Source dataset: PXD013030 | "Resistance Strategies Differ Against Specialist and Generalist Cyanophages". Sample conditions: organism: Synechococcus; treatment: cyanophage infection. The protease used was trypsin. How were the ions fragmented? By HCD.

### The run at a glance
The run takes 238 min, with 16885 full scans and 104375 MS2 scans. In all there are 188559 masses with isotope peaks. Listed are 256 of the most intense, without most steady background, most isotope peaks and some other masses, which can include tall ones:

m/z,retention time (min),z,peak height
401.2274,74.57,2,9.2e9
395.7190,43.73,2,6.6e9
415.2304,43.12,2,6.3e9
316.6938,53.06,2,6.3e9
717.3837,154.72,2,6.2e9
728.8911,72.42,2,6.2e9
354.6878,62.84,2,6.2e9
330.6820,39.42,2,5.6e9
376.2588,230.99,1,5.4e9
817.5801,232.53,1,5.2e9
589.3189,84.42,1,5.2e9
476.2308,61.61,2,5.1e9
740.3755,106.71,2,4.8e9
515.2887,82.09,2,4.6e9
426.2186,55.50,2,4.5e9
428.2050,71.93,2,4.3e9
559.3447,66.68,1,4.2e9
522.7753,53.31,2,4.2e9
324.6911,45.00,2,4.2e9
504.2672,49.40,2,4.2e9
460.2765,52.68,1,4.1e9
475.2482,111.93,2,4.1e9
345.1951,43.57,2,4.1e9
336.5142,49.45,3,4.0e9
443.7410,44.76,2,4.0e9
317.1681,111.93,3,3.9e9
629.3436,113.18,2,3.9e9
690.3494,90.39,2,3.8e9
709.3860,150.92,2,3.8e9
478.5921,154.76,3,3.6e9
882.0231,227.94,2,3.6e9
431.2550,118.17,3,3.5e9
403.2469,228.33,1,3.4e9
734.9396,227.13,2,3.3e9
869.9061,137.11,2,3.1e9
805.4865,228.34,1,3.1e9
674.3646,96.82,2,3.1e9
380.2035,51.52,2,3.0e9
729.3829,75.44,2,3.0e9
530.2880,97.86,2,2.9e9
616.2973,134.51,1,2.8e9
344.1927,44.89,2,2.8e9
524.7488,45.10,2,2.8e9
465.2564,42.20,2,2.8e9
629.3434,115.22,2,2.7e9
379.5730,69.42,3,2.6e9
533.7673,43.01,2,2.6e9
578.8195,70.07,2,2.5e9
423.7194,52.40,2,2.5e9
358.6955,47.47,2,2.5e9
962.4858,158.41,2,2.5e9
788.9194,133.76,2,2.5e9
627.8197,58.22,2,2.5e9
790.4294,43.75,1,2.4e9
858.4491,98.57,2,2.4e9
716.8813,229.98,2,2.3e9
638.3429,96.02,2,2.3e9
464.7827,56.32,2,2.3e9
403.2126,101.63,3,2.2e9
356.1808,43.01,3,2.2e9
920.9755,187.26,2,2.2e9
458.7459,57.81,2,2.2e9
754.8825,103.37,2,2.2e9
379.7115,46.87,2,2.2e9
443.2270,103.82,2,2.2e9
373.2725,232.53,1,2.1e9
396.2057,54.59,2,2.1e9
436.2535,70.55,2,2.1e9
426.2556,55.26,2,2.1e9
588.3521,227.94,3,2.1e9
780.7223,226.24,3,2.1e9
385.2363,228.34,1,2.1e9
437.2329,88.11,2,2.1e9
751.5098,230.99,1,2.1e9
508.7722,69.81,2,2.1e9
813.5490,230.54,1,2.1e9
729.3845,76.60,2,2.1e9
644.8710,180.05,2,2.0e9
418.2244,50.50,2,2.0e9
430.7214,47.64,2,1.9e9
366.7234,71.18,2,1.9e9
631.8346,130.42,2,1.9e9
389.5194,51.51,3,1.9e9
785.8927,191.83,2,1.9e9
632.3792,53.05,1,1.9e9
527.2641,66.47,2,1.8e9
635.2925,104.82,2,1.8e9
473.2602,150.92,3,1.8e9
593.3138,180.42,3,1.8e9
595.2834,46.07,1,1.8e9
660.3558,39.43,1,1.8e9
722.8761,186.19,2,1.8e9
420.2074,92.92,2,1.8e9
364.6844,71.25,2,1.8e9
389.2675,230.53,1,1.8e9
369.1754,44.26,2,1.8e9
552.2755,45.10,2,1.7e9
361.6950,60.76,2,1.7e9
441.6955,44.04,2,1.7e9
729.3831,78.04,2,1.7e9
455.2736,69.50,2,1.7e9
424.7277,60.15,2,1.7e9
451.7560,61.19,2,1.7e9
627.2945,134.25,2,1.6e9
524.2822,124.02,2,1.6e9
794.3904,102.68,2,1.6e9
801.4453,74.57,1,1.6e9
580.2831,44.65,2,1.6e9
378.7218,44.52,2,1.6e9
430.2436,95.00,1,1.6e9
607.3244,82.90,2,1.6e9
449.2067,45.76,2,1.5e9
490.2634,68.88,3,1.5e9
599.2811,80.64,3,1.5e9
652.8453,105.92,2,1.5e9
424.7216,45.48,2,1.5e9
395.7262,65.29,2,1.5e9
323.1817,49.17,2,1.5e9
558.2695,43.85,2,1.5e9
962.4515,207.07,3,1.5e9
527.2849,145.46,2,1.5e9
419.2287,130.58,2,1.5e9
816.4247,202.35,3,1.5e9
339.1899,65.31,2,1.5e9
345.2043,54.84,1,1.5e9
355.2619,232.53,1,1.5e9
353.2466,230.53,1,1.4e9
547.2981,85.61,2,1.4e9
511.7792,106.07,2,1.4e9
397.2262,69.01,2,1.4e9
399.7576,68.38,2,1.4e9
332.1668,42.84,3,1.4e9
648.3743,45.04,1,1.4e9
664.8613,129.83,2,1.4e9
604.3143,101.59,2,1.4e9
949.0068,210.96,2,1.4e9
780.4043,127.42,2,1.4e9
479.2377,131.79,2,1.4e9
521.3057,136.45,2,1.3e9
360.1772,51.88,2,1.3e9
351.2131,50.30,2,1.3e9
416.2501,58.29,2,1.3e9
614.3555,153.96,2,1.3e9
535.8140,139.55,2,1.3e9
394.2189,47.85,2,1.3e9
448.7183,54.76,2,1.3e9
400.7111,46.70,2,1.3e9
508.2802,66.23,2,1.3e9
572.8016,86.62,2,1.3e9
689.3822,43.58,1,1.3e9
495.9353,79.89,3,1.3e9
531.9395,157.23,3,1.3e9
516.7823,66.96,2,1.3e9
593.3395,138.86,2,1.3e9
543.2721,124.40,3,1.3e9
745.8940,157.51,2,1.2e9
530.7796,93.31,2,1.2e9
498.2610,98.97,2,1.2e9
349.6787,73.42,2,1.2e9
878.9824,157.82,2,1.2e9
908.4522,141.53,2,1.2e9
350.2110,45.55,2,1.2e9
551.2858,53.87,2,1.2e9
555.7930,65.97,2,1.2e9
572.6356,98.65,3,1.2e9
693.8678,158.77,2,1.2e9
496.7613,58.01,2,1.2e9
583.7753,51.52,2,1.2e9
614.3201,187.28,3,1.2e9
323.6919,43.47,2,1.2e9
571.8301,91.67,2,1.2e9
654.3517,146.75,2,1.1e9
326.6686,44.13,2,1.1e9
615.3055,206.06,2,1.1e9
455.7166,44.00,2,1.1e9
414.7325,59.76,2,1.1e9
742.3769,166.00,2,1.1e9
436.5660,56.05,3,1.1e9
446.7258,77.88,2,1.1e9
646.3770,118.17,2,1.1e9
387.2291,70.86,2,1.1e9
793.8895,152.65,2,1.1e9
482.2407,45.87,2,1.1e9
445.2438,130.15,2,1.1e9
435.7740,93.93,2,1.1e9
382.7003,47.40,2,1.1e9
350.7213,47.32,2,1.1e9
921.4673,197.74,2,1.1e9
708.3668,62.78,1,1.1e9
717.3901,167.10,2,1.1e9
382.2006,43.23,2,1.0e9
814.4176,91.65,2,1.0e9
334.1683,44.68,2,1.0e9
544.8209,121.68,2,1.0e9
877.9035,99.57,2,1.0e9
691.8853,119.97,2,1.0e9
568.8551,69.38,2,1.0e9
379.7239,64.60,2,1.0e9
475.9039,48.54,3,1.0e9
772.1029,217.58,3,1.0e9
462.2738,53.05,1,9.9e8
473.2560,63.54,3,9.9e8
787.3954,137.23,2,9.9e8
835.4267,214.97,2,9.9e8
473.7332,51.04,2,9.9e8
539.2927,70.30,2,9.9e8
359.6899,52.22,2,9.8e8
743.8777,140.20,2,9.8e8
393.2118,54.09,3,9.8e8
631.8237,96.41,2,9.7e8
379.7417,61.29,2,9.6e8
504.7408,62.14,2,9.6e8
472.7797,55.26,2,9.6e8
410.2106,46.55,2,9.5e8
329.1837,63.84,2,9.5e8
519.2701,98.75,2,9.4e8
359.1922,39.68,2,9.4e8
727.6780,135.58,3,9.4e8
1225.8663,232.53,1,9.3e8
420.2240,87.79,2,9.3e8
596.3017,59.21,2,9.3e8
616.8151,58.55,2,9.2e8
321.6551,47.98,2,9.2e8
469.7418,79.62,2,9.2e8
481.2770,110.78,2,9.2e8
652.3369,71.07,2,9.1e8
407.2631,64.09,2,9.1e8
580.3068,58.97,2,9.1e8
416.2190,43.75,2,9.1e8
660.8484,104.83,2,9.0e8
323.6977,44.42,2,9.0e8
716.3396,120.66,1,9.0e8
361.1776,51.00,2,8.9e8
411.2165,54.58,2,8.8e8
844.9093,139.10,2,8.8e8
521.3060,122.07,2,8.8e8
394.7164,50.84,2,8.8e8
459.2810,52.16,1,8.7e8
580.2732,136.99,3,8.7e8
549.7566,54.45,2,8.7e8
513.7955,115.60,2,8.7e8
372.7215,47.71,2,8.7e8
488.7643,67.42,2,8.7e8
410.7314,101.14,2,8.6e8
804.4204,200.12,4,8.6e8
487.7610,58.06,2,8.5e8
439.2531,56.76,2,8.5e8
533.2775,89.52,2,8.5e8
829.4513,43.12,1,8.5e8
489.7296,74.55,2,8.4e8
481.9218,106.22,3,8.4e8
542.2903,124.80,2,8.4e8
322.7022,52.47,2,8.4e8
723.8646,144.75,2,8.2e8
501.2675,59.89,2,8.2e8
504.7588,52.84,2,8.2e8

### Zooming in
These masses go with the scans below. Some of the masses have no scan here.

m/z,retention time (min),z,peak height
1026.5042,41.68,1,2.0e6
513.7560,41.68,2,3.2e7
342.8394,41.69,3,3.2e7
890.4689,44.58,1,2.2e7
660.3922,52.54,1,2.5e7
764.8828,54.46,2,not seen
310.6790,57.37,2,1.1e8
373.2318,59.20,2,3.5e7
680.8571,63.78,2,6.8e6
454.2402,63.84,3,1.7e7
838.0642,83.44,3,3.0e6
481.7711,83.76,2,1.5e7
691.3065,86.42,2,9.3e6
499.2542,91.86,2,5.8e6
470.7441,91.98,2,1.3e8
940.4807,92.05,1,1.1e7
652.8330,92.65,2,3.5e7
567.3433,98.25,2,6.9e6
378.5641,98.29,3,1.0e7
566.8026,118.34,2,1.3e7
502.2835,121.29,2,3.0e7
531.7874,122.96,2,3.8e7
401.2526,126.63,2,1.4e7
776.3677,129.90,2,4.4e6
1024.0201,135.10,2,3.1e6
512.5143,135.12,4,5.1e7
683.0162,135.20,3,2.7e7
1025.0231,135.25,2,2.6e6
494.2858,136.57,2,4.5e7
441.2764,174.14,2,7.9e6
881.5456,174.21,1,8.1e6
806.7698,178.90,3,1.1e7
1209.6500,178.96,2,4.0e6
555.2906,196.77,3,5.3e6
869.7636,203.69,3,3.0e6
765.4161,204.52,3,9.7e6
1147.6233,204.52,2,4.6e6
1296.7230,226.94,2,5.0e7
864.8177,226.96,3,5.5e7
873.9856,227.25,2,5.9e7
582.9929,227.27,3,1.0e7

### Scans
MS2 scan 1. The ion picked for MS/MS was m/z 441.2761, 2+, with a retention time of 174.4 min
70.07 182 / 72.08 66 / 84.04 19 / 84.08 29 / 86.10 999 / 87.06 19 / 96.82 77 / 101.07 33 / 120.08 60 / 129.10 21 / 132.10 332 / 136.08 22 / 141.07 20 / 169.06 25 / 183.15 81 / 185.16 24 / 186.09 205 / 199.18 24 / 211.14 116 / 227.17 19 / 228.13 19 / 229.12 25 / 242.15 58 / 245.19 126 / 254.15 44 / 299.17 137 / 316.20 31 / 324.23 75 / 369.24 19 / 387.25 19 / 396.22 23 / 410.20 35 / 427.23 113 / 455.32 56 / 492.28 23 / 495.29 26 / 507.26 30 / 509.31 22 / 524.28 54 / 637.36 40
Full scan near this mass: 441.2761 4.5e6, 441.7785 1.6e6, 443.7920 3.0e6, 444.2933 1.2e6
Annotated peaks: 132.10 (y1), 245.19 (y2), 455.32 (y4), 186.09 (b2), 299.17 (b3), 427.23 (b4), 524.28 (b5), 637.36 (b6), 227.17 (y2-H2O), 169.06 (b2-NH3), 410.20 (b4-NH3), 507.26 (b5-NH3), 183.15 (internal-PL-CO), 211.14 (internal-PL), 228.13 (internal-NL), 242.15 (internal-LQ), 324.23 (internal-PLL), 70.07 (P immonium), 84.04 (Q-NH3 immonium), 86.10 (L/I immonium), 87.06 (N immonium), 101.07 (Q immonium)
Proposed sequence: ANLQPLLI, almost certain

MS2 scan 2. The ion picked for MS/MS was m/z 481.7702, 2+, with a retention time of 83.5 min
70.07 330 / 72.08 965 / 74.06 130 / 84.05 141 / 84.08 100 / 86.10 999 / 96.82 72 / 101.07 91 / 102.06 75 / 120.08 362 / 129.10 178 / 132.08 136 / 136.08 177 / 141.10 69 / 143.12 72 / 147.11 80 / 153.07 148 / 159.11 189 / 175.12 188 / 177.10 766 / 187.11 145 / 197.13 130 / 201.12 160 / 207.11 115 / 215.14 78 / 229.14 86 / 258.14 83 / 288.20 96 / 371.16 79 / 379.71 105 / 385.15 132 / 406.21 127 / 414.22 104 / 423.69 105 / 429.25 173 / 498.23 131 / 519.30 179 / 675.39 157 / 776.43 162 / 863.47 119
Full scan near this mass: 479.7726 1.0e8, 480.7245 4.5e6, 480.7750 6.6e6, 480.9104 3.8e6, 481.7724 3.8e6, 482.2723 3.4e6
Annotated peaks: 147.11 (y1), 406.21 (y4), 519.30 (y5), 675.39 (y7), 776.43 (y8), 863.47 (y9), 187.11 (b2), 129.10 (y1-H2O), 379.71 (y8-H2O^2), 159.11 (a2), 258.14 (internal-TGV), 72.08 (V immonium), 74.06 (T immonium), 84.08 (K-NH3 immonium), 86.10 (L/I immonium)
Proposed sequence: VSTGVIGAMK, almost certain

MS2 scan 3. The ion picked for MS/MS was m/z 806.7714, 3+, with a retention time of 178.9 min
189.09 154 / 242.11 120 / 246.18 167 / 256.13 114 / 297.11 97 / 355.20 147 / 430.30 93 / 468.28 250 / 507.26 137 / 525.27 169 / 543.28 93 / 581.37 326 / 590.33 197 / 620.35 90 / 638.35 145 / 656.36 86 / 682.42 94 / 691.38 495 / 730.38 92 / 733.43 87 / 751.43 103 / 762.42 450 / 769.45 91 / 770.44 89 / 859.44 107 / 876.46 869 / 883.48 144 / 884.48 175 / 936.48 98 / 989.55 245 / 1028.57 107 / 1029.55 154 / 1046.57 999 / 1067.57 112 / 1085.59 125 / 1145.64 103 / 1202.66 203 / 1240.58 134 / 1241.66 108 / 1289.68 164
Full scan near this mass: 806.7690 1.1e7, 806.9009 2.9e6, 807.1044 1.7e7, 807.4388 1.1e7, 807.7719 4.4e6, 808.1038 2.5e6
Annotated peaks: 246.18 (y2), 430.30 (y4), 590.33 (y5), 691.38 (y6), 762.42 (y7), 876.46 (y8), 989.55 (y9), 1046.57 (y10), 1145.64 (y11), 1202.66 (y12), 1289.68 (y13), 189.09 (b2), 543.28 (b6), 656.36 (b7), 769.45 (b8), 1028.57 (b11), 859.44 (y8-NH3), 1029.55 (y10-NH3), 525.27 (b6-H2O), 638.35 (b7-H2O), 751.43 (b8-H2O), 256.13 (internal-TPG), 355.20 (internal-PGTV), 468.28 (internal-PGTVL), 581.37 (internal-PGTVLI)
Proposed sequence: STPGTVLITGTTSGVGLNATC(+57.02)ALVK, almost certain

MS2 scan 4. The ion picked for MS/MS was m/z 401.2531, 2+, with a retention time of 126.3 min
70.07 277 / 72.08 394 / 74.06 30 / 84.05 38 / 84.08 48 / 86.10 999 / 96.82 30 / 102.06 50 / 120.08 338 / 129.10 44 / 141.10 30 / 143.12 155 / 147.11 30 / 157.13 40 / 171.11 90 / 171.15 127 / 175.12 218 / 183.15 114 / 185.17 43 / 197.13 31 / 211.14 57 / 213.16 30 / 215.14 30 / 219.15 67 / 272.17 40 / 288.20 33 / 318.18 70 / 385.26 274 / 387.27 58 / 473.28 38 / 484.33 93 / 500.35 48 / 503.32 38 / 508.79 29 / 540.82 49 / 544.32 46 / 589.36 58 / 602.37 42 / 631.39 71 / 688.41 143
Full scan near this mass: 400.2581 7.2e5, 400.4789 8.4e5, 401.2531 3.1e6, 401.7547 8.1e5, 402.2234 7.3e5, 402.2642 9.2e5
Annotated peaks: 175.12 (y1), 288.20 (y2), 385.26 (y3), 484.33 (y4), 631.39 (y5), 688.41 (y6), 171.11 (b2), 318.18 (b3), 143.12 (a2), 183.15 (internal-PL-CO), 197.13 (internal-VP), 211.14 (internal-PL), 70.07 (P immonium), 72.08 (V immonium), 86.10 (L/I immonium), 120.08 (F immonium)
Proposed sequence: LGFVPLR, almost certain

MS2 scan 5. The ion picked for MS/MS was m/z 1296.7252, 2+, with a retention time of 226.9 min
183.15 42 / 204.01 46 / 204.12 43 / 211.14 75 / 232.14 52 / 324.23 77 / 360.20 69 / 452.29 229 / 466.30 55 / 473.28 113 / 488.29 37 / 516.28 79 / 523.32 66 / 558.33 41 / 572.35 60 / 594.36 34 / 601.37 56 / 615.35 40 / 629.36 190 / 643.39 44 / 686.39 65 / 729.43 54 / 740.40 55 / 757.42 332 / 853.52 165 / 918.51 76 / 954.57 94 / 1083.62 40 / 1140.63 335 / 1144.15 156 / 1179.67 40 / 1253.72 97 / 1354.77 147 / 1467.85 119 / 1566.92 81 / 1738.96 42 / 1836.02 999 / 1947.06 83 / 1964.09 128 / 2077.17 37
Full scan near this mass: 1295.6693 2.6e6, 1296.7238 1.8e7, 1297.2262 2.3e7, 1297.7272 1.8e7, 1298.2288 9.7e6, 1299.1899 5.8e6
Annotated peaks: 232.14 (y2), 360.20 (y3), 473.28 (y4), 572.35 (y5), 643.39 (y6), 853.52 (y8), 954.57 (y9), 1083.62 (y10), 1140.63 (y11), 1253.72 (y12), 1354.77 (y13), 1467.85 (y14), 1566.92 (y15), 1738.96 (y17), 1836.02 (y18), 918.51 (y18^2), 1964.09 (y19), 2077.17 (y20), 1144.15 (y22^2), 1179.67 (y23^2), 516.28 (b5), 629.36 (b6), 757.42 (b7), 1947.06 (y19-NH3), 740.40 (b7-NH3), 488.29 (a5), 601.37 (a6), 729.43 (a7), 183.15 (internal-PL-CO), 211.14 (internal-PL), 324.23 (internal-PLL), 452.29 (internal-PLLQ)
Proposed sequence: YAAPLLQPGDVLTIGETPLAVIQGR, almost certain

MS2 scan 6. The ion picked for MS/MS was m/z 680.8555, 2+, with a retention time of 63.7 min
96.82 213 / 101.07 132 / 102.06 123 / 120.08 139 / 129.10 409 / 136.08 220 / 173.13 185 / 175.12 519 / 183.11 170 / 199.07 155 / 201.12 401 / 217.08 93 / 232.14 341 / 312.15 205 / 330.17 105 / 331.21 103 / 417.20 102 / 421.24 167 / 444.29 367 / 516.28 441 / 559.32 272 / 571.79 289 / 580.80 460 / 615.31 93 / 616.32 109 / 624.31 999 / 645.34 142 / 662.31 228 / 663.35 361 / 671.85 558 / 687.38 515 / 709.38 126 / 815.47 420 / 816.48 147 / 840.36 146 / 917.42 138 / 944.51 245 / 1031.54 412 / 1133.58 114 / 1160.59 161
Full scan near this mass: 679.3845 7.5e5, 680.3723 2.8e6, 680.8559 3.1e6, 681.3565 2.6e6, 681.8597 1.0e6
Annotated peaks: 175.12 (y1), 232.14 (y2), 331.21 (y3), 444.29 (y4), 559.32 (y5), 687.38 (y6), 815.47 (y7), 944.51 (y8), 1031.54 (y9), 516.28 (y9^2), 1160.59 (y10), 580.80 (y10^2), 624.31 (y11^2), 201.12 (b2), 330.17 (b3), 417.20 (b4), 917.42 (b8), 571.79 (y10-H2O^2), 615.31 (y11-H2O^2), 183.11 (b2-H2O), 312.15 (b3-H2O), 173.13 (a2), 671.85 (precursor-H2O^2), 199.07 (internal-SE-H2O), 217.08 (internal-SE), 101.07 (Q immonium), 102.06 (E immonium)
Proposed sequence: LSESEKQDLVGR, almost certain

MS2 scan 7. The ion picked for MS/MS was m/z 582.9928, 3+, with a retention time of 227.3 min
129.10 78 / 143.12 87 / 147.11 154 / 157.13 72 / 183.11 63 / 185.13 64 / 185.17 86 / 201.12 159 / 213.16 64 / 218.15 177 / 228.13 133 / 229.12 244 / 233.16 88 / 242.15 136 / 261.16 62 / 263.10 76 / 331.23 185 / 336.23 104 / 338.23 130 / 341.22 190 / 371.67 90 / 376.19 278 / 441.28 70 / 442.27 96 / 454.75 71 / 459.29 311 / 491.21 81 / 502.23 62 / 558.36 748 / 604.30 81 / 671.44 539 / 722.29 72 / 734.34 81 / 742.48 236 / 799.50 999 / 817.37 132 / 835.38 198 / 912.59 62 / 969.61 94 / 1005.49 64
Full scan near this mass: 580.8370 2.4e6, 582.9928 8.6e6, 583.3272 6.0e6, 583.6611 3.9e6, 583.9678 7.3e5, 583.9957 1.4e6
Annotated peaks: 147.11 (y1), 218.15 (y2), 331.23 (y3), 459.29 (y4), 558.36 (y5), 671.44 (y6), 336.23 (y6^2), 742.48 (y7), 799.50 (y8), 912.59 (y9), 969.61 (y10), 229.12 (b2), 376.19 (b3), 604.30 (b5), 835.38 (b8), 1005.49 (b10), 129.10 (y1-H2O), 441.28 (y4-H2O), 442.27 (y4-NH3), 817.37 (b8-H2O), 201.12 (a2), 157.13 (internal-AL-CO), 185.13 (internal-AL), 185.17 (internal-LV-CO), 213.16 (internal-LV), 228.13 (internal-VQ), 233.16 (internal-FL-CO), 242.15 (internal-QL), 261.16 (internal-FL), 263.10 (internal-DF), 341.22 (internal-LVQ), 491.21 (internal-DFLD)
Proposed sequence: IDFLDSSGLGALVQLAK, almost certain

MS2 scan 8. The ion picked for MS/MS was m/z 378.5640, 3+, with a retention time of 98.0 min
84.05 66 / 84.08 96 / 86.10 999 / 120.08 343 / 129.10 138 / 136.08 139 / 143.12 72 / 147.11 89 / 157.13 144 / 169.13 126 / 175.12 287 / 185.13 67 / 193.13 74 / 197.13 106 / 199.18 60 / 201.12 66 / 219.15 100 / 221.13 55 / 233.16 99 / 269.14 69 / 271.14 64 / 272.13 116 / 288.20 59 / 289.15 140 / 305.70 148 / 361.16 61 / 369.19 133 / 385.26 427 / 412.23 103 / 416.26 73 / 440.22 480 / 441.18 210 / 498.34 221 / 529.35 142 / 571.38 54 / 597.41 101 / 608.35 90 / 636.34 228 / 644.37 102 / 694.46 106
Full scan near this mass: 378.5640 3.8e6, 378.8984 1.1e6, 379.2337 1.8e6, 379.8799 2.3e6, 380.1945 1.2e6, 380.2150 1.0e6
Annotated peaks: 175.12 (y1), 288.20 (y2), 385.26 (y3), 193.13 (y3^2), 498.34 (y4), 597.41 (y5), 694.46 (y6), 272.13 (b2), 369.19 (b3), 440.22 (b4), 269.14 (b5^2), 636.34 (b6), 412.23 (a4), 608.35 (a6), 169.13 (internal-PV-CO), 197.13 (internal-PV), 86.10 (L/I immonium)
Proposed sequence: RDPAPVLPLR, almost certain

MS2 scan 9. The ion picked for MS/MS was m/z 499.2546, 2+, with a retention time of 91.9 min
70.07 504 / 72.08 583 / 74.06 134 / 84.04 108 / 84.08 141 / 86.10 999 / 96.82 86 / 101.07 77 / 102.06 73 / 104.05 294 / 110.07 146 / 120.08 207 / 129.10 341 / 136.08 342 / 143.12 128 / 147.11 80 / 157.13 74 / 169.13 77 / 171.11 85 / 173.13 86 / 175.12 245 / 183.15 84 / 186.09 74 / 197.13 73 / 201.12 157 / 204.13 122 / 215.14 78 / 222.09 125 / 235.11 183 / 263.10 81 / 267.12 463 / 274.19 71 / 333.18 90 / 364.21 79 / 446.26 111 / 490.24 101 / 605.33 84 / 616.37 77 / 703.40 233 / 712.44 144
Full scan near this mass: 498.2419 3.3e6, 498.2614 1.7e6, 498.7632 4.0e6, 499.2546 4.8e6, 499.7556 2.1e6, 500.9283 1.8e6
Annotated peaks: 147.11 (y1), 333.18 (y2), 446.26 (y3), 703.40 (y6), 129.10 (y1-H2O), 267.12 (a2), 84.08 (K-NH3 immonium), 86.10 (L/I immonium), 104.05 (M immonium), 136.08 (Y immonium)
Proposed sequence: MYSGILE(+57.02)K, more likely than not

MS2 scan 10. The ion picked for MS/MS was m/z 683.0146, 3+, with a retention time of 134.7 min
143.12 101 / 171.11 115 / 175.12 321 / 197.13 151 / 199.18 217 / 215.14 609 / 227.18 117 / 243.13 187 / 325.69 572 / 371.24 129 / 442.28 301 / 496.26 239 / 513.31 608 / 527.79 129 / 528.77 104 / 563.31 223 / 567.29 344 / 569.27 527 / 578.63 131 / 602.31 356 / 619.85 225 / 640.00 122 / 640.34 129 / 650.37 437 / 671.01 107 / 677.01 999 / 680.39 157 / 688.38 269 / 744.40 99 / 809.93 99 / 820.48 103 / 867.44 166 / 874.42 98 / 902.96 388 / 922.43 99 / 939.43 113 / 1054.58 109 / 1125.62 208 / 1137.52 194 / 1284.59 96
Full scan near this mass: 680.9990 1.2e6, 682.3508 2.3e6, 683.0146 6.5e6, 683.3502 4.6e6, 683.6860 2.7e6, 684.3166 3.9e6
Annotated peaks: 175.12 (y1), 371.24 (y3), 442.28 (y4), 513.31 (y5), 650.37 (y6), 325.69 (y6^2), 820.48 (y8), 1054.58 (y10), 527.79 (y10^2), 1125.62 (y11), 563.31 (y11^2), 619.85 (y12^2), 688.38 (y13^2), 809.93 (y15^2), 867.44 (y16^2), 578.63 (y16^3), 902.96 (y17^2), 602.31 (y17^3), 640.00 (y18^3), 243.13 (b2), 922.43 (b8), 1284.59 (b12), 215.14 (a2), 677.01 (precursor-H2O^3), 143.12 (internal-GI-CO), 171.11 (internal-GI), 197.13 (internal-PV)
Proposed sequence: ELADDQHLASFGIHAAPVR, almost certain

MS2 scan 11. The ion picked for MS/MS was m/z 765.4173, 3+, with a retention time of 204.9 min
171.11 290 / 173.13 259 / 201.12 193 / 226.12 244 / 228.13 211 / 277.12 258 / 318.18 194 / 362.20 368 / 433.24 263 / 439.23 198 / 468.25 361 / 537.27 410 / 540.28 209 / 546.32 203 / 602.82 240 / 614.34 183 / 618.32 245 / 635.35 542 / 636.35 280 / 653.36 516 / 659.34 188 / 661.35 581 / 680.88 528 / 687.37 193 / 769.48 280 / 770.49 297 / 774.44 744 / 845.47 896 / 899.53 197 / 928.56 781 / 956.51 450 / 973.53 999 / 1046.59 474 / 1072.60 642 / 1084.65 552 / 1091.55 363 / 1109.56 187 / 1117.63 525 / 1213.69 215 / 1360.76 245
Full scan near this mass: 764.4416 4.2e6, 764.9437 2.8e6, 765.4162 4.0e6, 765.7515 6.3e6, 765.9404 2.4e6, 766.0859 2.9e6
Annotated peaks: 362.20 (y4), 433.24 (y5), 546.32 (y6), 661.35 (y7), 774.44 (y8), 845.47 (y9), 973.53 (y10), 1072.60 (y11), 439.23 (b5), 540.28 (b6), 653.36 (b7), 1109.56 (b12), 956.51 (y10-NH3), 635.35 (b7-H2O), 1091.55 (b12-H2O), 171.11 (internal-AV), 173.13 (internal-VT-CO), 201.12 (internal-VT), 226.12 (internal-PQ), 228.13 (internal-VQ)
Proposed sequence: NPGAVTLPQGSSLVQAIDLAGGTK, almost certain

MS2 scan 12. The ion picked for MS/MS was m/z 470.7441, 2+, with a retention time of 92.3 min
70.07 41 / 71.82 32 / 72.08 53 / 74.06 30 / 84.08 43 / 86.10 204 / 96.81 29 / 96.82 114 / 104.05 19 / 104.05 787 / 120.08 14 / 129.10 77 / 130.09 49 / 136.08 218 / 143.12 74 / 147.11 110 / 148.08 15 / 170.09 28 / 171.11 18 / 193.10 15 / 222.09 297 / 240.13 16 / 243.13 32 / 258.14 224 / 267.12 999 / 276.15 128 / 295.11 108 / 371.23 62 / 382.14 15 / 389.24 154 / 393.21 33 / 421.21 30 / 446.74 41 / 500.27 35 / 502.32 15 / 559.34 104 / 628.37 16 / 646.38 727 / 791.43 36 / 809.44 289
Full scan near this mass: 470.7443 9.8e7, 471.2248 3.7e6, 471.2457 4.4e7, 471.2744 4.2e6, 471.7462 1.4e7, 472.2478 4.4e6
Annotated peaks: 147.11 (y1), 276.15 (y2), 389.24 (y3), 502.32 (y4), 559.34 (y5), 646.38 (y6), 809.44 (y7), 295.11 (b2), 382.14 (b3), 129.10 (y1-H2O), 130.09 (y1-NH3), 258.14 (y2-H2O), 371.23 (y3-H2O), 628.37 (y6-H2O), 791.43 (y7-H2O), 267.12 (a2), 143.12 (internal-GI-CO), 171.11 (internal-GI), 243.13 (internal-LE), 421.21 (internal-YSGI), 84.08 (K-NH3 immonium), 86.10 (L/I immonium), 104.05 (M immonium), 136.08 (Y immonium)
Proposed sequence: MYSGILEK, almost certain

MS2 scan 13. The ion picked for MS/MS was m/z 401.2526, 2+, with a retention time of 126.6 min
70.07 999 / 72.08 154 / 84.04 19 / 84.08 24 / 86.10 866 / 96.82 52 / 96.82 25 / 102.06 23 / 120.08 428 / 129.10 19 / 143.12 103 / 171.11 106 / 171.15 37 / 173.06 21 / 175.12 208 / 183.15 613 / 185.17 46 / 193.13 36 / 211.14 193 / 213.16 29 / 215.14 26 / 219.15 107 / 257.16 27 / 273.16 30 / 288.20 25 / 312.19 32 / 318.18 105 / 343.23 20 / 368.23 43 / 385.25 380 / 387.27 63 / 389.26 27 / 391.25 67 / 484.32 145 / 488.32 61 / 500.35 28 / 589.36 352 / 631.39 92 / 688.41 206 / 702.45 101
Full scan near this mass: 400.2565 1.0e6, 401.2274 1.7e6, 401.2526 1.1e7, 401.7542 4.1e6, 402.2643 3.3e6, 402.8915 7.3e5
The same precursor as scan 4 and at about the same time. The peaks in common include scan 4's b2, b3, y1, y2, y3, y4, y5 and y6.
Annotated peaks: 175.12 (y1), 288.20 (y2), 385.25 (y3), 484.32 (y4), 631.39 (y5), 688.41 (y6), 171.11 (b2), 318.18 (b3), 368.23 (y3-NH3), 143.12 (a2), 183.15 (internal-PL-CO), 211.14 (internal-PL), 70.07 (P immonium), 72.08 (V immonium), 86.10 (L/I immonium), 120.08 (F immonium)
Proposed sequence: LGFVPLR, almost certain

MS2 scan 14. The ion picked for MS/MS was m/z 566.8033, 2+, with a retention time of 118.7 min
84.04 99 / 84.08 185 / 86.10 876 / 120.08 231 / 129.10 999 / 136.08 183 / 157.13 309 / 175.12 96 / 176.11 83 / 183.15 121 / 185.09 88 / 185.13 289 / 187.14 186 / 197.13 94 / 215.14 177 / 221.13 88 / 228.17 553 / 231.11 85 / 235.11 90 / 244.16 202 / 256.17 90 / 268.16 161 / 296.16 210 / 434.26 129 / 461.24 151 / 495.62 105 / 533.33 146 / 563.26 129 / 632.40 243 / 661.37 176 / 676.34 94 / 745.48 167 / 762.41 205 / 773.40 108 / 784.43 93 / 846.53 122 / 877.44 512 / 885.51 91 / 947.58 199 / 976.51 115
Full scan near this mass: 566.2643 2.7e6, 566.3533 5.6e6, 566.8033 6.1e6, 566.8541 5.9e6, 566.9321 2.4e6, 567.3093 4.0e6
Annotated peaks: 175.12 (y1), 661.37 (y5), 762.41 (y6), 877.44 (y7), 976.51 (y8), 256.17 (b2), 129.10 (a1), 228.17 (a2), 84.04 (E-H2O immonium), 86.10 (L/I immonium), 120.08 (F immonium)
Proposed sequence: (+57.02)-VVDTPEFIR, more likely than not

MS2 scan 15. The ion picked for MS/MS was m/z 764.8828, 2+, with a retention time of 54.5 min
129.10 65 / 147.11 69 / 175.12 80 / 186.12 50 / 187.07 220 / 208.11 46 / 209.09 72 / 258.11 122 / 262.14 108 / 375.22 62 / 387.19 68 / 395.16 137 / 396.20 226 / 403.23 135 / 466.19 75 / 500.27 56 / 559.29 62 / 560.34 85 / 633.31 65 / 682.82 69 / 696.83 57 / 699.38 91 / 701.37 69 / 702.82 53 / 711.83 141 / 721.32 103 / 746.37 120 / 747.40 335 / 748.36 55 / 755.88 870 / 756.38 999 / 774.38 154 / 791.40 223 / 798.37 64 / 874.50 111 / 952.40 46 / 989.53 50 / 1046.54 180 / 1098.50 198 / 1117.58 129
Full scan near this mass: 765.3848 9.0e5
Annotated peaks: 147.11 (y1), 262.14 (y2), 375.22 (y3), 560.34 (y4), 874.50 (y7), 989.53 (y8), 1046.54 (y9), 1117.58 (y10), 559.29 (y10^2), 129.10 (y1-H2O), 208.11 (b2-H2O), 209.09 (b2-NH3), 395.16 (b4-NH3), 466.19 (b5-NH3), 952.40 (b10-NH3), 682.82 (b13-H2O^2), 755.88 (precursor-H2O^2), 756.38 (precursor-NH3^2), 187.07 (internal-GE), 258.11 (internal-GEA)
Proposed sequence: QPGEAGDSQVK(+57.02)IDK, highly likely

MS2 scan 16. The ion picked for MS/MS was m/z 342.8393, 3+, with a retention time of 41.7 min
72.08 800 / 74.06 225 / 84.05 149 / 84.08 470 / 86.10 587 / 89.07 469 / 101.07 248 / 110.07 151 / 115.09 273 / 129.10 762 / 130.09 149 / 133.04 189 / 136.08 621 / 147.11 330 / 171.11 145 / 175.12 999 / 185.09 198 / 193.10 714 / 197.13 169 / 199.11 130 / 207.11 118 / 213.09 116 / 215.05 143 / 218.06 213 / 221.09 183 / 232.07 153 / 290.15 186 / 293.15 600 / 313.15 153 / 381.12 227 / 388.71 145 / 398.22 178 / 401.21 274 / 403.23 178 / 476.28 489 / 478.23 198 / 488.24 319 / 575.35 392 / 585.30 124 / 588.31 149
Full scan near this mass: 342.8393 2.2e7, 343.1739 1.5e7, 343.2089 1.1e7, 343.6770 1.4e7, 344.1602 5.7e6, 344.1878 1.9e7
Annotated peaks: 147.11 (y1), 74.06 (y1^2), 476.28 (y4), 575.35 (y5), 398.22 (y7^2), 478.23 (y8^2), 232.07 (b2), 129.10 (y1-H2O), 130.09 (y1-NH3), 381.12 (internal-C(+57.02)GY), 72.08 (V immonium), 84.08 (K-NH3 immonium), 133.04 (C(cam) immonium), 136.08 (Y immonium)
Proposed sequence: AC(+57.02)GYVSNKK, almost certain

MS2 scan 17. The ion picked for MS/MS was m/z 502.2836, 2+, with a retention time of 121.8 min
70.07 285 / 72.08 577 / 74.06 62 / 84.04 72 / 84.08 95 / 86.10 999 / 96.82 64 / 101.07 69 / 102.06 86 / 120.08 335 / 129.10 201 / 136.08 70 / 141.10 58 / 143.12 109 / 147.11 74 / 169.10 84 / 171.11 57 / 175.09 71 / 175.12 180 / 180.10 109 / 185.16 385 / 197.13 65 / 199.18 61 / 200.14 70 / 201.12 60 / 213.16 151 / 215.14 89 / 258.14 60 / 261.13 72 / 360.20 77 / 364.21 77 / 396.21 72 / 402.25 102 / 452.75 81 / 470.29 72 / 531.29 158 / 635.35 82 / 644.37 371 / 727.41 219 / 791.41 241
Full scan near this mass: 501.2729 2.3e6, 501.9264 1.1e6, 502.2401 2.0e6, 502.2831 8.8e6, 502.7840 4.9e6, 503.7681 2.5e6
Annotated peaks: 175.12 (y1), 402.25 (y3), 531.29 (y4), 644.37 (y5), 791.41 (y6), 396.21 (y6^2), 452.75 (y7^2), 213.16 (b2), 360.20 (b3), 727.41 (y6-CH4SO), 364.21 (y6-CH4SO^2), 185.16 (a2), 470.29 (precursor-CH4SO^2), 261.13 (internal-LM(+15.99)), 72.08 (V immonium), 84.04 (E-H2O immonium), 86.10 (L/I immonium), 102.06 (E immonium)
Proposed sequence: VLM(+15.99)LELNR, almost certain

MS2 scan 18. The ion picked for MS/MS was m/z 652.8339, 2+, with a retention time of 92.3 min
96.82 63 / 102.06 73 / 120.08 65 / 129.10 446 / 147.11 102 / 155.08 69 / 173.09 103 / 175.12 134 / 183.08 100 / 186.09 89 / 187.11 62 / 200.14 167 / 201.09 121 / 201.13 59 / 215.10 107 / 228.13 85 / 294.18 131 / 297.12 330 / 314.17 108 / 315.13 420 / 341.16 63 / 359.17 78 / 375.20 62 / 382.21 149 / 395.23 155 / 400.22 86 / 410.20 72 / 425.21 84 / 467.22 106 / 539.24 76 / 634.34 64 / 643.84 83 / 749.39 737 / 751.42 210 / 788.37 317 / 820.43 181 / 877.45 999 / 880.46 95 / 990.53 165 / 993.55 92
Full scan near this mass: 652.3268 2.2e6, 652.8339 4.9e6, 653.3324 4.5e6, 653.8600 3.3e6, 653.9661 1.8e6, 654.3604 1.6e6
Annotated peaks: 175.12 (y1), 425.21 (y3), 749.39 (y6), 375.20 (y6^2), 820.43 (y7), 877.45 (y8), 990.53 (y9), 201.09 (b2), 315.13 (b3), 183.08 (b2-H2O), 297.12 (b3-H2O), 410.20 (b4-H2O), 467.22 (b5-H2O), 539.24 (b6-NH3), 102.06 (a1), 173.09 (a2), 186.09 (internal-AN), 187.11 (internal-VS), 200.14 (internal-NI-CO), 228.13 (internal-NI)
Proposed sequence: EANIGAPQVSYR, almost certain

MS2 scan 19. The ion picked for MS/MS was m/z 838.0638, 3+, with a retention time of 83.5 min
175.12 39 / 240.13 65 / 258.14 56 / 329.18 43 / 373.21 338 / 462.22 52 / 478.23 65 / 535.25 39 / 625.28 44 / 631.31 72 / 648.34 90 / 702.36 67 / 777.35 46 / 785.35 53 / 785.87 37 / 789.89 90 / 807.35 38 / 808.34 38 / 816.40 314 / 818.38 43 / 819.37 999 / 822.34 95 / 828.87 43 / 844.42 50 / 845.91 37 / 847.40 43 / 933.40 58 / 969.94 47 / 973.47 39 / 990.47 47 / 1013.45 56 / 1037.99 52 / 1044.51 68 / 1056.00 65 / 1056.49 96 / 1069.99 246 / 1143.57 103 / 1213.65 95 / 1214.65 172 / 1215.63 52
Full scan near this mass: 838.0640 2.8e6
Annotated peaks: 373.21 (y3), 702.36 (y6), 789.89 (y14^2), 847.40 (y15^2), 818.38 (b7), 933.40 (b8), 969.94 (b17^2), 1013.45 (b18^2), 1069.99 (b19^2), 258.14 (y2-H2O), 816.40 (precursor-CH4SO^3), 329.18 (internal-VQT)
Proposed sequence: RVQTAM(+15.99)DDGATRQEAYESIPEK via the M+1 peak, highly likely

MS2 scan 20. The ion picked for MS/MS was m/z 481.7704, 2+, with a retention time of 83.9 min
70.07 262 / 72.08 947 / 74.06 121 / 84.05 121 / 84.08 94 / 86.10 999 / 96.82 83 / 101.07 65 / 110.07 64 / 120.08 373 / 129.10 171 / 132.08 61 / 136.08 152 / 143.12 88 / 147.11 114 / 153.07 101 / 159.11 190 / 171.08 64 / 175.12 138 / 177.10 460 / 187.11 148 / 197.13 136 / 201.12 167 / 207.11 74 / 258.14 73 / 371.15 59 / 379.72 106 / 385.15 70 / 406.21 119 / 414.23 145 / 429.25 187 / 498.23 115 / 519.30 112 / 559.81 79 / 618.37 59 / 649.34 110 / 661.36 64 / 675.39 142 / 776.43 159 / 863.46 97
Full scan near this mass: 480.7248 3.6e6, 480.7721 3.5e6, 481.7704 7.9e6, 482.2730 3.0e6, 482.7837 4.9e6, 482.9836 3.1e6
The same precursor as scan 2 and at about the same time. Shared peaks include scan 2's b2, y1, y4, y5, y7, y8 and y9.
Annotated peaks: 147.11 (y1), 406.21 (y4), 519.30 (y5), 618.37 (y6), 675.39 (y7), 776.43 (y8), 863.46 (y9), 187.11 (b2), 129.10 (y1-H2O), 379.72 (y8-H2O^2), 159.11 (a2), 258.14 (internal-TGV), 72.08 (V immonium), 74.06 (T immonium), 84.08 (K-NH3 immonium), 86.10 (L/I immonium)
Proposed sequence: VSTGVIGAMK, almost certain

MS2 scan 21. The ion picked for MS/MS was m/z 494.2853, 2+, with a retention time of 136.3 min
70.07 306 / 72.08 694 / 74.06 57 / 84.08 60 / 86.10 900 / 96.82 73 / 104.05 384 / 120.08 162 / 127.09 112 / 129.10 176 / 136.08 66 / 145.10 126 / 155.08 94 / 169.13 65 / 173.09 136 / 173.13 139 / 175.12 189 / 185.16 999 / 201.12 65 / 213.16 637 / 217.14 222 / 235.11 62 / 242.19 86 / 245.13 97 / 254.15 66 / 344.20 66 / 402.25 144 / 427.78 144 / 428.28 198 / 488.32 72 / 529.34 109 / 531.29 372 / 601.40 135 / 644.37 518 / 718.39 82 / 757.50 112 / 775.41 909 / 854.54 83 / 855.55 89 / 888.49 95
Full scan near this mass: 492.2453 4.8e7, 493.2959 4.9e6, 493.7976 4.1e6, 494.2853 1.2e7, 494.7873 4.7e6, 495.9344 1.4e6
Relative to scan 17, this peptide measures about 16.00 Da lighter. The peaks in common include that scan's b2, y1, y3, y4 and y5. Moved by the same mass: scan 17's b3 to 344.20, y6 to 775.41.
Annotated peaks: 175.12 (y1), 402.25 (y3), 531.29 (y4), 644.37 (y5), 775.41 (y6), 888.49 (y7), 213.16 (b2), 344.20 (b3), 185.16 (a2), 217.14 (internal-LM-CO), 245.13 (internal-LM), 72.08 (V immonium), 86.10 (L/I immonium), 104.05 (M immonium)
Proposed sequence: VLMLELNR, almost certain

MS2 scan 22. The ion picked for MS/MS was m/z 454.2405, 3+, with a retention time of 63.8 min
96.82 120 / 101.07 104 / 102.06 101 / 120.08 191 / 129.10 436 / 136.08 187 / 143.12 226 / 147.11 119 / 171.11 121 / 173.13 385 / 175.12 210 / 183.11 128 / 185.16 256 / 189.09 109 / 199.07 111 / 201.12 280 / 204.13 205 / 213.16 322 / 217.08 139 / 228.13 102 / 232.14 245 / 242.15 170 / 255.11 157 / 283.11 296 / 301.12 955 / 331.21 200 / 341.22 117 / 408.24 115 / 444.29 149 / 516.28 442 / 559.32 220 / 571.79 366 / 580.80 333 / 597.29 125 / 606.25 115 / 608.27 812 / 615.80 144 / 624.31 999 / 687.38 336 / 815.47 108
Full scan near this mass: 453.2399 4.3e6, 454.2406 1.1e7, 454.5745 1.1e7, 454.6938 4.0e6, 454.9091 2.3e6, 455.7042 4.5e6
The same neutral mass as scan 6, in a different charge state and at about the same time. Recurring here: scan 6's y3, y4, y5, y6, y7, y9^2, y10^2 and y11^2.
Annotated peaks: 175.12 (y1), 232.14 (y2), 331.21 (y3), 444.29 (y4), 559.32 (y5), 687.38 (y6), 815.47 (y7), 408.24 (y7^2), 516.28 (y9^2), 580.80 (y10^2), 624.31 (y11^2), 201.12 (b2), 571.79 (y10-H2O^2), 615.80 (y11-NH3^2), 183.11 (b2-H2O), 173.13 (a2), 185.16 (internal-LV-CO), 189.09 (internal-SE-CO), 199.07 (internal-SE-H2O), 213.16 (internal-LV), 217.08 (internal-SE), 101.07 (Q immonium), 102.06 (E immonium)
Proposed sequence: LSESEKQDLVGR, almost certain

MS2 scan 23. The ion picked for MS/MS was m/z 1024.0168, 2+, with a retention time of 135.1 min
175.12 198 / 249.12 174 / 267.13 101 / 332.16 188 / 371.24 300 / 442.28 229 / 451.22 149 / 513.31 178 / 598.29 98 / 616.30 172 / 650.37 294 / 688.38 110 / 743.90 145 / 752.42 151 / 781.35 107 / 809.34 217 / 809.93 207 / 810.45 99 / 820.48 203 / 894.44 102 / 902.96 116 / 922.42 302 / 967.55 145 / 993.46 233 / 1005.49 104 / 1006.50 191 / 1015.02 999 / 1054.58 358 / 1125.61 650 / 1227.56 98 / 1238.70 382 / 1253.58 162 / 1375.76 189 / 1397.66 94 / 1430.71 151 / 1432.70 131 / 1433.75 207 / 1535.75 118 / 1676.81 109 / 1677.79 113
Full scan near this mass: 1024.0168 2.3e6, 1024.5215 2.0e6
Same neutral mass as scan 10, at another charge and at about the same time. Recurring here: scan 10's y5, y6, y8, y10, y11, y13^2, y15^2 and y17^2.
Annotated peaks: 175.12 (y1), 371.24 (y3), 442.28 (y4), 513.31 (y5), 650.37 (y6), 820.48 (y8), 967.55 (y9), 1054.58 (y10), 1125.61 (y11), 1238.70 (y12), 1375.76 (y13), 688.38 (y13^2), 752.42 (y14^2), 809.93 (y15^2), 902.96 (y17^2), 809.34 (b7), 922.42 (b8), 993.46 (b9), 1227.56 (b11), 1397.66 (b13), 1676.81 (b16), 743.90 (y14-NH3^2), 894.44 (y17-NH3^2), 781.35 (a7), 1015.02 (precursor-H2O^2)
Proposed sequence: ELADDQHLASFGIHAAPVR, almost certain

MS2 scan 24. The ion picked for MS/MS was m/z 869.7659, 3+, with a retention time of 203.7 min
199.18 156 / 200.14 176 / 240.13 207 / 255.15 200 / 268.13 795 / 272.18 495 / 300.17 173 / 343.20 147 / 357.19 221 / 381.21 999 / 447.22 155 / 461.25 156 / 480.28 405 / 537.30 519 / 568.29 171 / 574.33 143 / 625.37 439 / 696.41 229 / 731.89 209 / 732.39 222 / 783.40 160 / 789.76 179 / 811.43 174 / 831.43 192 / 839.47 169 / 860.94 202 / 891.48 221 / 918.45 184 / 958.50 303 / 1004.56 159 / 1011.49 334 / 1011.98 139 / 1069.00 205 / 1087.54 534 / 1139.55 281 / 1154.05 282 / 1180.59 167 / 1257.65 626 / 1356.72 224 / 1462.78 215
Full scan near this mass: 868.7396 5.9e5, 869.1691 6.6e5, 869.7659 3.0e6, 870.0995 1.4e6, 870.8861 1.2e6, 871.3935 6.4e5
Annotated peaks: 568.29 (y4), 1011.49 (y8), 1139.55 (y9), 1462.78 (y12), 731.89 (y12^2), 860.94 (y14^2), 918.45 (y15^2), 1069.00 (y17^2), 1154.05 (y19^2), 300.17 (b2), 357.19 (b3), 272.18 (a2), 732.39 (y12^2 M+1)
Proposed sequence: WLGIDWDEEPLIQSEQVQQHR via the M+1 peak, highly likely

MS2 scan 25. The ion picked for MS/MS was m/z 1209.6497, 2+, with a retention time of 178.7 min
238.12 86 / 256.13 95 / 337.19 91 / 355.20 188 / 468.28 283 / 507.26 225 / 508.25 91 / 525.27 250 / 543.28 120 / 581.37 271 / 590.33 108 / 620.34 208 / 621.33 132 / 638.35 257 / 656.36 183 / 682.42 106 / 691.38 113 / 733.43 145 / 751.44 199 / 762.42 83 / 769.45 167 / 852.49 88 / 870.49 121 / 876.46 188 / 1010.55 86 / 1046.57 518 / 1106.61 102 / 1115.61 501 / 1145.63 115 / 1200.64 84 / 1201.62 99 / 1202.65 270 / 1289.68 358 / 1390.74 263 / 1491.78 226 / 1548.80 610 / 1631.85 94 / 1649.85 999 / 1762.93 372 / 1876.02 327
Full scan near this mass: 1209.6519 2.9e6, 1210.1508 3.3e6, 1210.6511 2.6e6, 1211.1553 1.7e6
The same neutral mass as scan 3, at another charge and at about the same time. Shared peaks include that scan's y5, y6, y7, y8, y10, y11, y12 and y13.
Annotated peaks: 590.33 (y5), 691.38 (y6), 762.42 (y7), 876.46 (y8), 1046.57 (y10), 1145.63 (y11), 1202.65 (y12), 1289.68 (y13), 1390.74 (y14), 1491.78 (y15), 1548.80 (y16), 1649.85 (y17), 1762.93 (y18), 1876.02 (y19), 1115.61 (y23^2), 543.28 (b6), 656.36 (b7), 769.45 (b8), 870.49 (b9), 1631.85 (y17-H2O), 1106.61 (y23-H2O^2), 525.27 (b6-H2O), 638.35 (b7-H2O), 751.44 (b8-H2O), 852.49 (b9-H2O), 1010.55 (b11-H2O), 1200.64 (precursor-H2O^2), 238.12 (internal-TPG-H2O), 256.13 (internal-TPG), 355.20 (internal-PGTV), 468.28 (internal-PGTVL), 581.37 (internal-PGTVLI)
Proposed sequence: STPGTVLITGTTSGVGLNATC(+57.02)ALVK, almost certain

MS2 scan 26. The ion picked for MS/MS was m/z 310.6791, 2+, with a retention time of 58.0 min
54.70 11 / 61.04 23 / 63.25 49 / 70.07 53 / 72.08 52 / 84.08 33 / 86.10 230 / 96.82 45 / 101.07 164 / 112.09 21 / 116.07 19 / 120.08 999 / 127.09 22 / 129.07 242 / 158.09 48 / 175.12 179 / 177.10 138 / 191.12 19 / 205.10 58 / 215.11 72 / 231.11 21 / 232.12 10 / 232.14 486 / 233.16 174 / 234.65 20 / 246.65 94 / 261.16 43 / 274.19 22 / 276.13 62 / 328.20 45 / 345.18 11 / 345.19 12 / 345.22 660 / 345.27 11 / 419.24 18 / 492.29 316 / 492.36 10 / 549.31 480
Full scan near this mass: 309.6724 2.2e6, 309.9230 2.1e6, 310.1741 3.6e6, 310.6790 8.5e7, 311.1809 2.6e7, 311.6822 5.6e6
Annotated peaks: nothing assigned
Proposed sequence: no confident match

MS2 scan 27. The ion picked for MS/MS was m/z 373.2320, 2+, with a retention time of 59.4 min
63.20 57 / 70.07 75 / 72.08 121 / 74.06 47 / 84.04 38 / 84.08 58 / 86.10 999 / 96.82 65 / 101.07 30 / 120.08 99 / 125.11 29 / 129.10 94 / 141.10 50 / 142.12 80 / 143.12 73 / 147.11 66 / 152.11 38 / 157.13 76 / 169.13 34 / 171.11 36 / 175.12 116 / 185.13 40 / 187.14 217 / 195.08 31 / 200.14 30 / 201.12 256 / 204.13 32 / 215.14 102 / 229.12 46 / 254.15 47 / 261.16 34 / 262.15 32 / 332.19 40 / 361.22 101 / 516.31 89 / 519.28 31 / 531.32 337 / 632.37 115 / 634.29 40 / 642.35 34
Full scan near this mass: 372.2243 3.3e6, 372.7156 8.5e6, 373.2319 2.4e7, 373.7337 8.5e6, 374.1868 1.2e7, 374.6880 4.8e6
Annotated peaks: 175.12 (y1), 262.15 (y2), 361.22 (y3), 531.32 (y5), 632.37 (y6), 215.14 (b2), 254.15 (b3-H2O), 187.14 (a2), 143.12 (internal-GI-CO), 171.11 (internal-GI), 72.08 (V immonium), 74.06 (T immonium), 86.10 (L/I immonium)
Proposed sequence: LTGIVSR, more likely than not; else ITGIVSR, less likely
The sequence fits with Ile and with Leu.

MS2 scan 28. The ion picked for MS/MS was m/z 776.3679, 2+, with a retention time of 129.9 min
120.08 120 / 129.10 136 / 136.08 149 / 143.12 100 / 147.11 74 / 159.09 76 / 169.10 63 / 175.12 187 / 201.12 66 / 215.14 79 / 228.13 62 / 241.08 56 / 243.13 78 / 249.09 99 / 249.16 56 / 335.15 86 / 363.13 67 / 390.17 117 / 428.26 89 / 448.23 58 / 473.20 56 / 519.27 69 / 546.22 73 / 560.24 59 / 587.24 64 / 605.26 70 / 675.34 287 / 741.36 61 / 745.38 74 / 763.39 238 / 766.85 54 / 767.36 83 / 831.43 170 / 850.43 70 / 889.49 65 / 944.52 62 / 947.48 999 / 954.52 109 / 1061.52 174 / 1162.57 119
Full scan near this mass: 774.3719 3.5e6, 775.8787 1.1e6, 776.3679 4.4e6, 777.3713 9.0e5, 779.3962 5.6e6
Annotated peaks: 175.12 (y1), 335.15 (y2), 448.23 (y3), 519.27 (y4), 763.39 (y6), 850.43 (y7), 947.48 (y8), 1061.52 (y9), 1162.57 (y10), 243.13 (b2), 390.17 (b3), 605.26 (b5), 473.20 (b4-H2O), 587.24 (b5-H2O), 215.14 (a2), 767.36 (precursor-H2O^2), 249.09 (internal-M(+15.99)T), 363.13 (internal-M(+15.99)TN), 120.08 (F immonium)
Proposed sequence: LEM(+15.99)TNPSPFALC(+57.02)R, almost certain

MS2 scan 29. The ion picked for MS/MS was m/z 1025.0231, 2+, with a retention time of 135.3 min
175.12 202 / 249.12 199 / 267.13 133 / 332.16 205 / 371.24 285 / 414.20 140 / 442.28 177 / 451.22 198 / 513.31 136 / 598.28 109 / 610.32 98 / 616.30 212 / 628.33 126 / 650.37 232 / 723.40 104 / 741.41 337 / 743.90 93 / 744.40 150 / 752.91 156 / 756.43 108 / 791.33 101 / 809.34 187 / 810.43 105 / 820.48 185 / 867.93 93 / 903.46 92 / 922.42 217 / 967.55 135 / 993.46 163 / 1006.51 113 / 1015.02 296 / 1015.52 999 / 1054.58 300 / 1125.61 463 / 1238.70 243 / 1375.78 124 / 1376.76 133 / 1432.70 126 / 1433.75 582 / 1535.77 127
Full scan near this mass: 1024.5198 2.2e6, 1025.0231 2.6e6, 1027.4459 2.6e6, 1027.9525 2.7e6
Annotated peaks: 175.12 (y1), 371.24 (y3), 442.28 (y4), 513.31 (y5), 650.37 (y6), 820.48 (y8), 967.55 (y9), 1054.58 (y10), 1125.61 (y11), 1238.70 (y12), 809.34 (b7), 922.42 (b8), 993.46 (b9), 743.90 (y14-NH3^2), 791.33 (b7-H2O), 1015.02 (precursor-H2O^2), 1015.52 (precursor-NH3^2), 744.40 (y14-NH3^2 M+1)
Proposed sequence: ELADDQHLASFGIHAAPVR via the M+2 peak, almost certain

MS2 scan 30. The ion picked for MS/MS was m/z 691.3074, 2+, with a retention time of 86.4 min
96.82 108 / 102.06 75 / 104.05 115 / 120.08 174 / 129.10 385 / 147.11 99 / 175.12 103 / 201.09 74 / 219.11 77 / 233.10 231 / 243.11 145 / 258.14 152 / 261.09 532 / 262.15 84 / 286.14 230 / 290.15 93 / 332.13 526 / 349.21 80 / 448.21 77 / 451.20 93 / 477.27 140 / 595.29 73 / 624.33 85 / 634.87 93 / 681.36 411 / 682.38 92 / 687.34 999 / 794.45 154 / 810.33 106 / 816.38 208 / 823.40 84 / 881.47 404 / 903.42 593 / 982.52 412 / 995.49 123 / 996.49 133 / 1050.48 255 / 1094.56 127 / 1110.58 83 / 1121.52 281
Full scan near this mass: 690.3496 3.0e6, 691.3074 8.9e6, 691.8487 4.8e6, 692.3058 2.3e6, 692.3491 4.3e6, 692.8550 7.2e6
Annotated peaks: 175.12 (y1), 262.15 (y2), 448.21 (y4), 687.34 (y7), 816.38 (y8), 903.42 (y9), 1050.48 (y10), 1121.52 (y11), 261.09 (b2), 332.13 (b3), 233.10 (a2), 201.09 (internal-EA), 219.11 (internal-AF), 102.06 (E immonium), 104.05 (M immonium), 120.08 (F immonium)
Proposed sequence: MEAFSEPAAGESR, almost certain
Probably mixed in: ASNQTSLGFGATTK (2+, m/z 691.85): 147.11 (y1), 349.21 (y3), 477.27 (y5), 624.33 (y6), 681.36 (y7), 881.47 (y9), 982.52 (y10), 1110.58 (y11)

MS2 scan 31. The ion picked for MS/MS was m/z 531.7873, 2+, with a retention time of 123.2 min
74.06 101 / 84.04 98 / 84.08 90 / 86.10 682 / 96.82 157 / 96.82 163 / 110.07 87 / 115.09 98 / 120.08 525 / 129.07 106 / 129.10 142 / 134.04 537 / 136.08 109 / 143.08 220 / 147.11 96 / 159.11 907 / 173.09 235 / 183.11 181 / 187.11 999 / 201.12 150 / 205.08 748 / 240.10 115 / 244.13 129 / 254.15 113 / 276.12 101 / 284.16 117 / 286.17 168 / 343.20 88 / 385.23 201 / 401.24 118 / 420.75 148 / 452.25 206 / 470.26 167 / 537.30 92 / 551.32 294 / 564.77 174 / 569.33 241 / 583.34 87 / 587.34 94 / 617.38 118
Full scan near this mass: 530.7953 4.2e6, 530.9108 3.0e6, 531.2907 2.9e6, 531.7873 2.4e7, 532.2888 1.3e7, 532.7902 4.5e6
Annotated peaks: 134.04 (y1), 205.08 (y2), 276.12 (y3), 187.11 (b2), 286.17 (b3), 587.34 (b6), 470.26 (b5-H2O), 569.33 (b6-H2O), 159.11 (a2), 115.09 (internal-AA-CO), 143.08 (internal-AA), 173.09 (internal-TA), 183.11 (internal-VT-H2O), 201.12 (internal-VT), 244.13 (internal-TAA), 343.20 (internal-VTAA), 401.24 (internal-VVTT), 74.06 (T immonium)
Proposed sequence: SVVTTVVTAAD, almost certain

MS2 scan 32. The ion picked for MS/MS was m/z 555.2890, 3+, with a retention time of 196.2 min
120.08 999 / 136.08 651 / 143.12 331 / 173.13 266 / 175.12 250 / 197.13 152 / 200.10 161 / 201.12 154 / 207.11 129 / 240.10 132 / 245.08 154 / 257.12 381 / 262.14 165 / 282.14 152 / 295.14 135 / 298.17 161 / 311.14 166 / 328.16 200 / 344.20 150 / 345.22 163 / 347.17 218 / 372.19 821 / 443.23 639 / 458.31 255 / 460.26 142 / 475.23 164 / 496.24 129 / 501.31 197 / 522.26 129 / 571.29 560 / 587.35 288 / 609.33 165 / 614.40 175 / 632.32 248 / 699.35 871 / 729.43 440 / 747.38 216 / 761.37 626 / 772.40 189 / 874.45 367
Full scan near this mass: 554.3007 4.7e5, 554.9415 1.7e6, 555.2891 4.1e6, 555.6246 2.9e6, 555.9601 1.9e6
Annotated peaks: 262.14 (y2), 632.32 (y5), 761.37 (y6), 874.45 (y7), 747.38 (y13^2), 609.33 (b7-H2O), 772.40 (b8-H2O), 143.12 (a2), 136.08 (Y immonium)
Proposed sequence: GLTQGVAYLEQEIDK, highly likely

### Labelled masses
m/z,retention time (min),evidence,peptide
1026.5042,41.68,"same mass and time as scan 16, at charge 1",AC(+57.02)GYVSNKK
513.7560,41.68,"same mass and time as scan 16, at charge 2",AC(+57.02)GYVSNKK
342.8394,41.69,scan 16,AC(+57.02)GYVSNKK
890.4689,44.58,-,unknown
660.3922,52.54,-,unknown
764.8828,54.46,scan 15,QPGEAGDSQVK(+57.02)IDK
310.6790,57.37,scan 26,unknown
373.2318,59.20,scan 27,LTGIVSR (I or L uncertain)
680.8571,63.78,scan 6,LSESEKQDLVGR
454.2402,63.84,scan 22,LSESEKQDLVGR
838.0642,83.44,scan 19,RVQTAM(+15.99)DDGATRQEAYESIPEK via the M+1 peak
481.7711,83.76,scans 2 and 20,VSTGVIGAMK
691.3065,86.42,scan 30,MEAFSEPAAGESR
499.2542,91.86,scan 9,MYSGILE(+57.02)K (uncertain)
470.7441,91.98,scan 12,MYSGILEK
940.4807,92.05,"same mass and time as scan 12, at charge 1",MYSGILEK
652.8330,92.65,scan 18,EANIGAPQVSYR
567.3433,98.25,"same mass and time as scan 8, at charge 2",RDPAPVLPLR
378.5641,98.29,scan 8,RDPAPVLPLR
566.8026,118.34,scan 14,(+57.02)-VVDTPEFIR (uncertain)
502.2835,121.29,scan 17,VLM(+15.99)LELNR
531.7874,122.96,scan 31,SVVTTVVTAAD
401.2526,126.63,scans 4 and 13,LGFVPLR
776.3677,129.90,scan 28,LEM(+15.99)TNPSPFALC(+57.02)R
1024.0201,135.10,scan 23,ELADDQHLASFGIHAAPVR
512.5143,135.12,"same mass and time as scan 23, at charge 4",ELADDQHLASFGIHAAPVR
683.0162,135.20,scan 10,ELADDQHLASFGIHAAPVR
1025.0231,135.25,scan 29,ELADDQHLASFGIHAAPVR via the M+2 peak
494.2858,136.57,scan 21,VLMLELNR
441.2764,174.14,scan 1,ANLQPLLI
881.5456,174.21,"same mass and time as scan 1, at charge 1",ANLQPLLI
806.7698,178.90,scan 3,STPGTVLITGTTSGVGLNATC(+57.02)ALVK
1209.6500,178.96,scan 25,STPGTVLITGTTSGVGLNATC(+57.02)ALVK
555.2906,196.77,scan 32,GLTQGVAYLEQEIDK
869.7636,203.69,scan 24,WLGIDWDEEPLIQSEQVQQHR via the M+1 peak
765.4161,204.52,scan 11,NPGAVTLPQGSSLVQAIDLAGGTK
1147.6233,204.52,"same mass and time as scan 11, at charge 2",NPGAVTLPQGSSLVQAIDLAGGTK
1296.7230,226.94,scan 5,YAAPLLQPGDVLTIGETPLAVIQGR
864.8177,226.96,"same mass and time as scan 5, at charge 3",YAAPLLQPGDVLTIGETPLAVIQGR
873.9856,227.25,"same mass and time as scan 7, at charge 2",IDFLDSSGLGALVQLAK
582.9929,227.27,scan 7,IDFLDSSGLGALVQLAK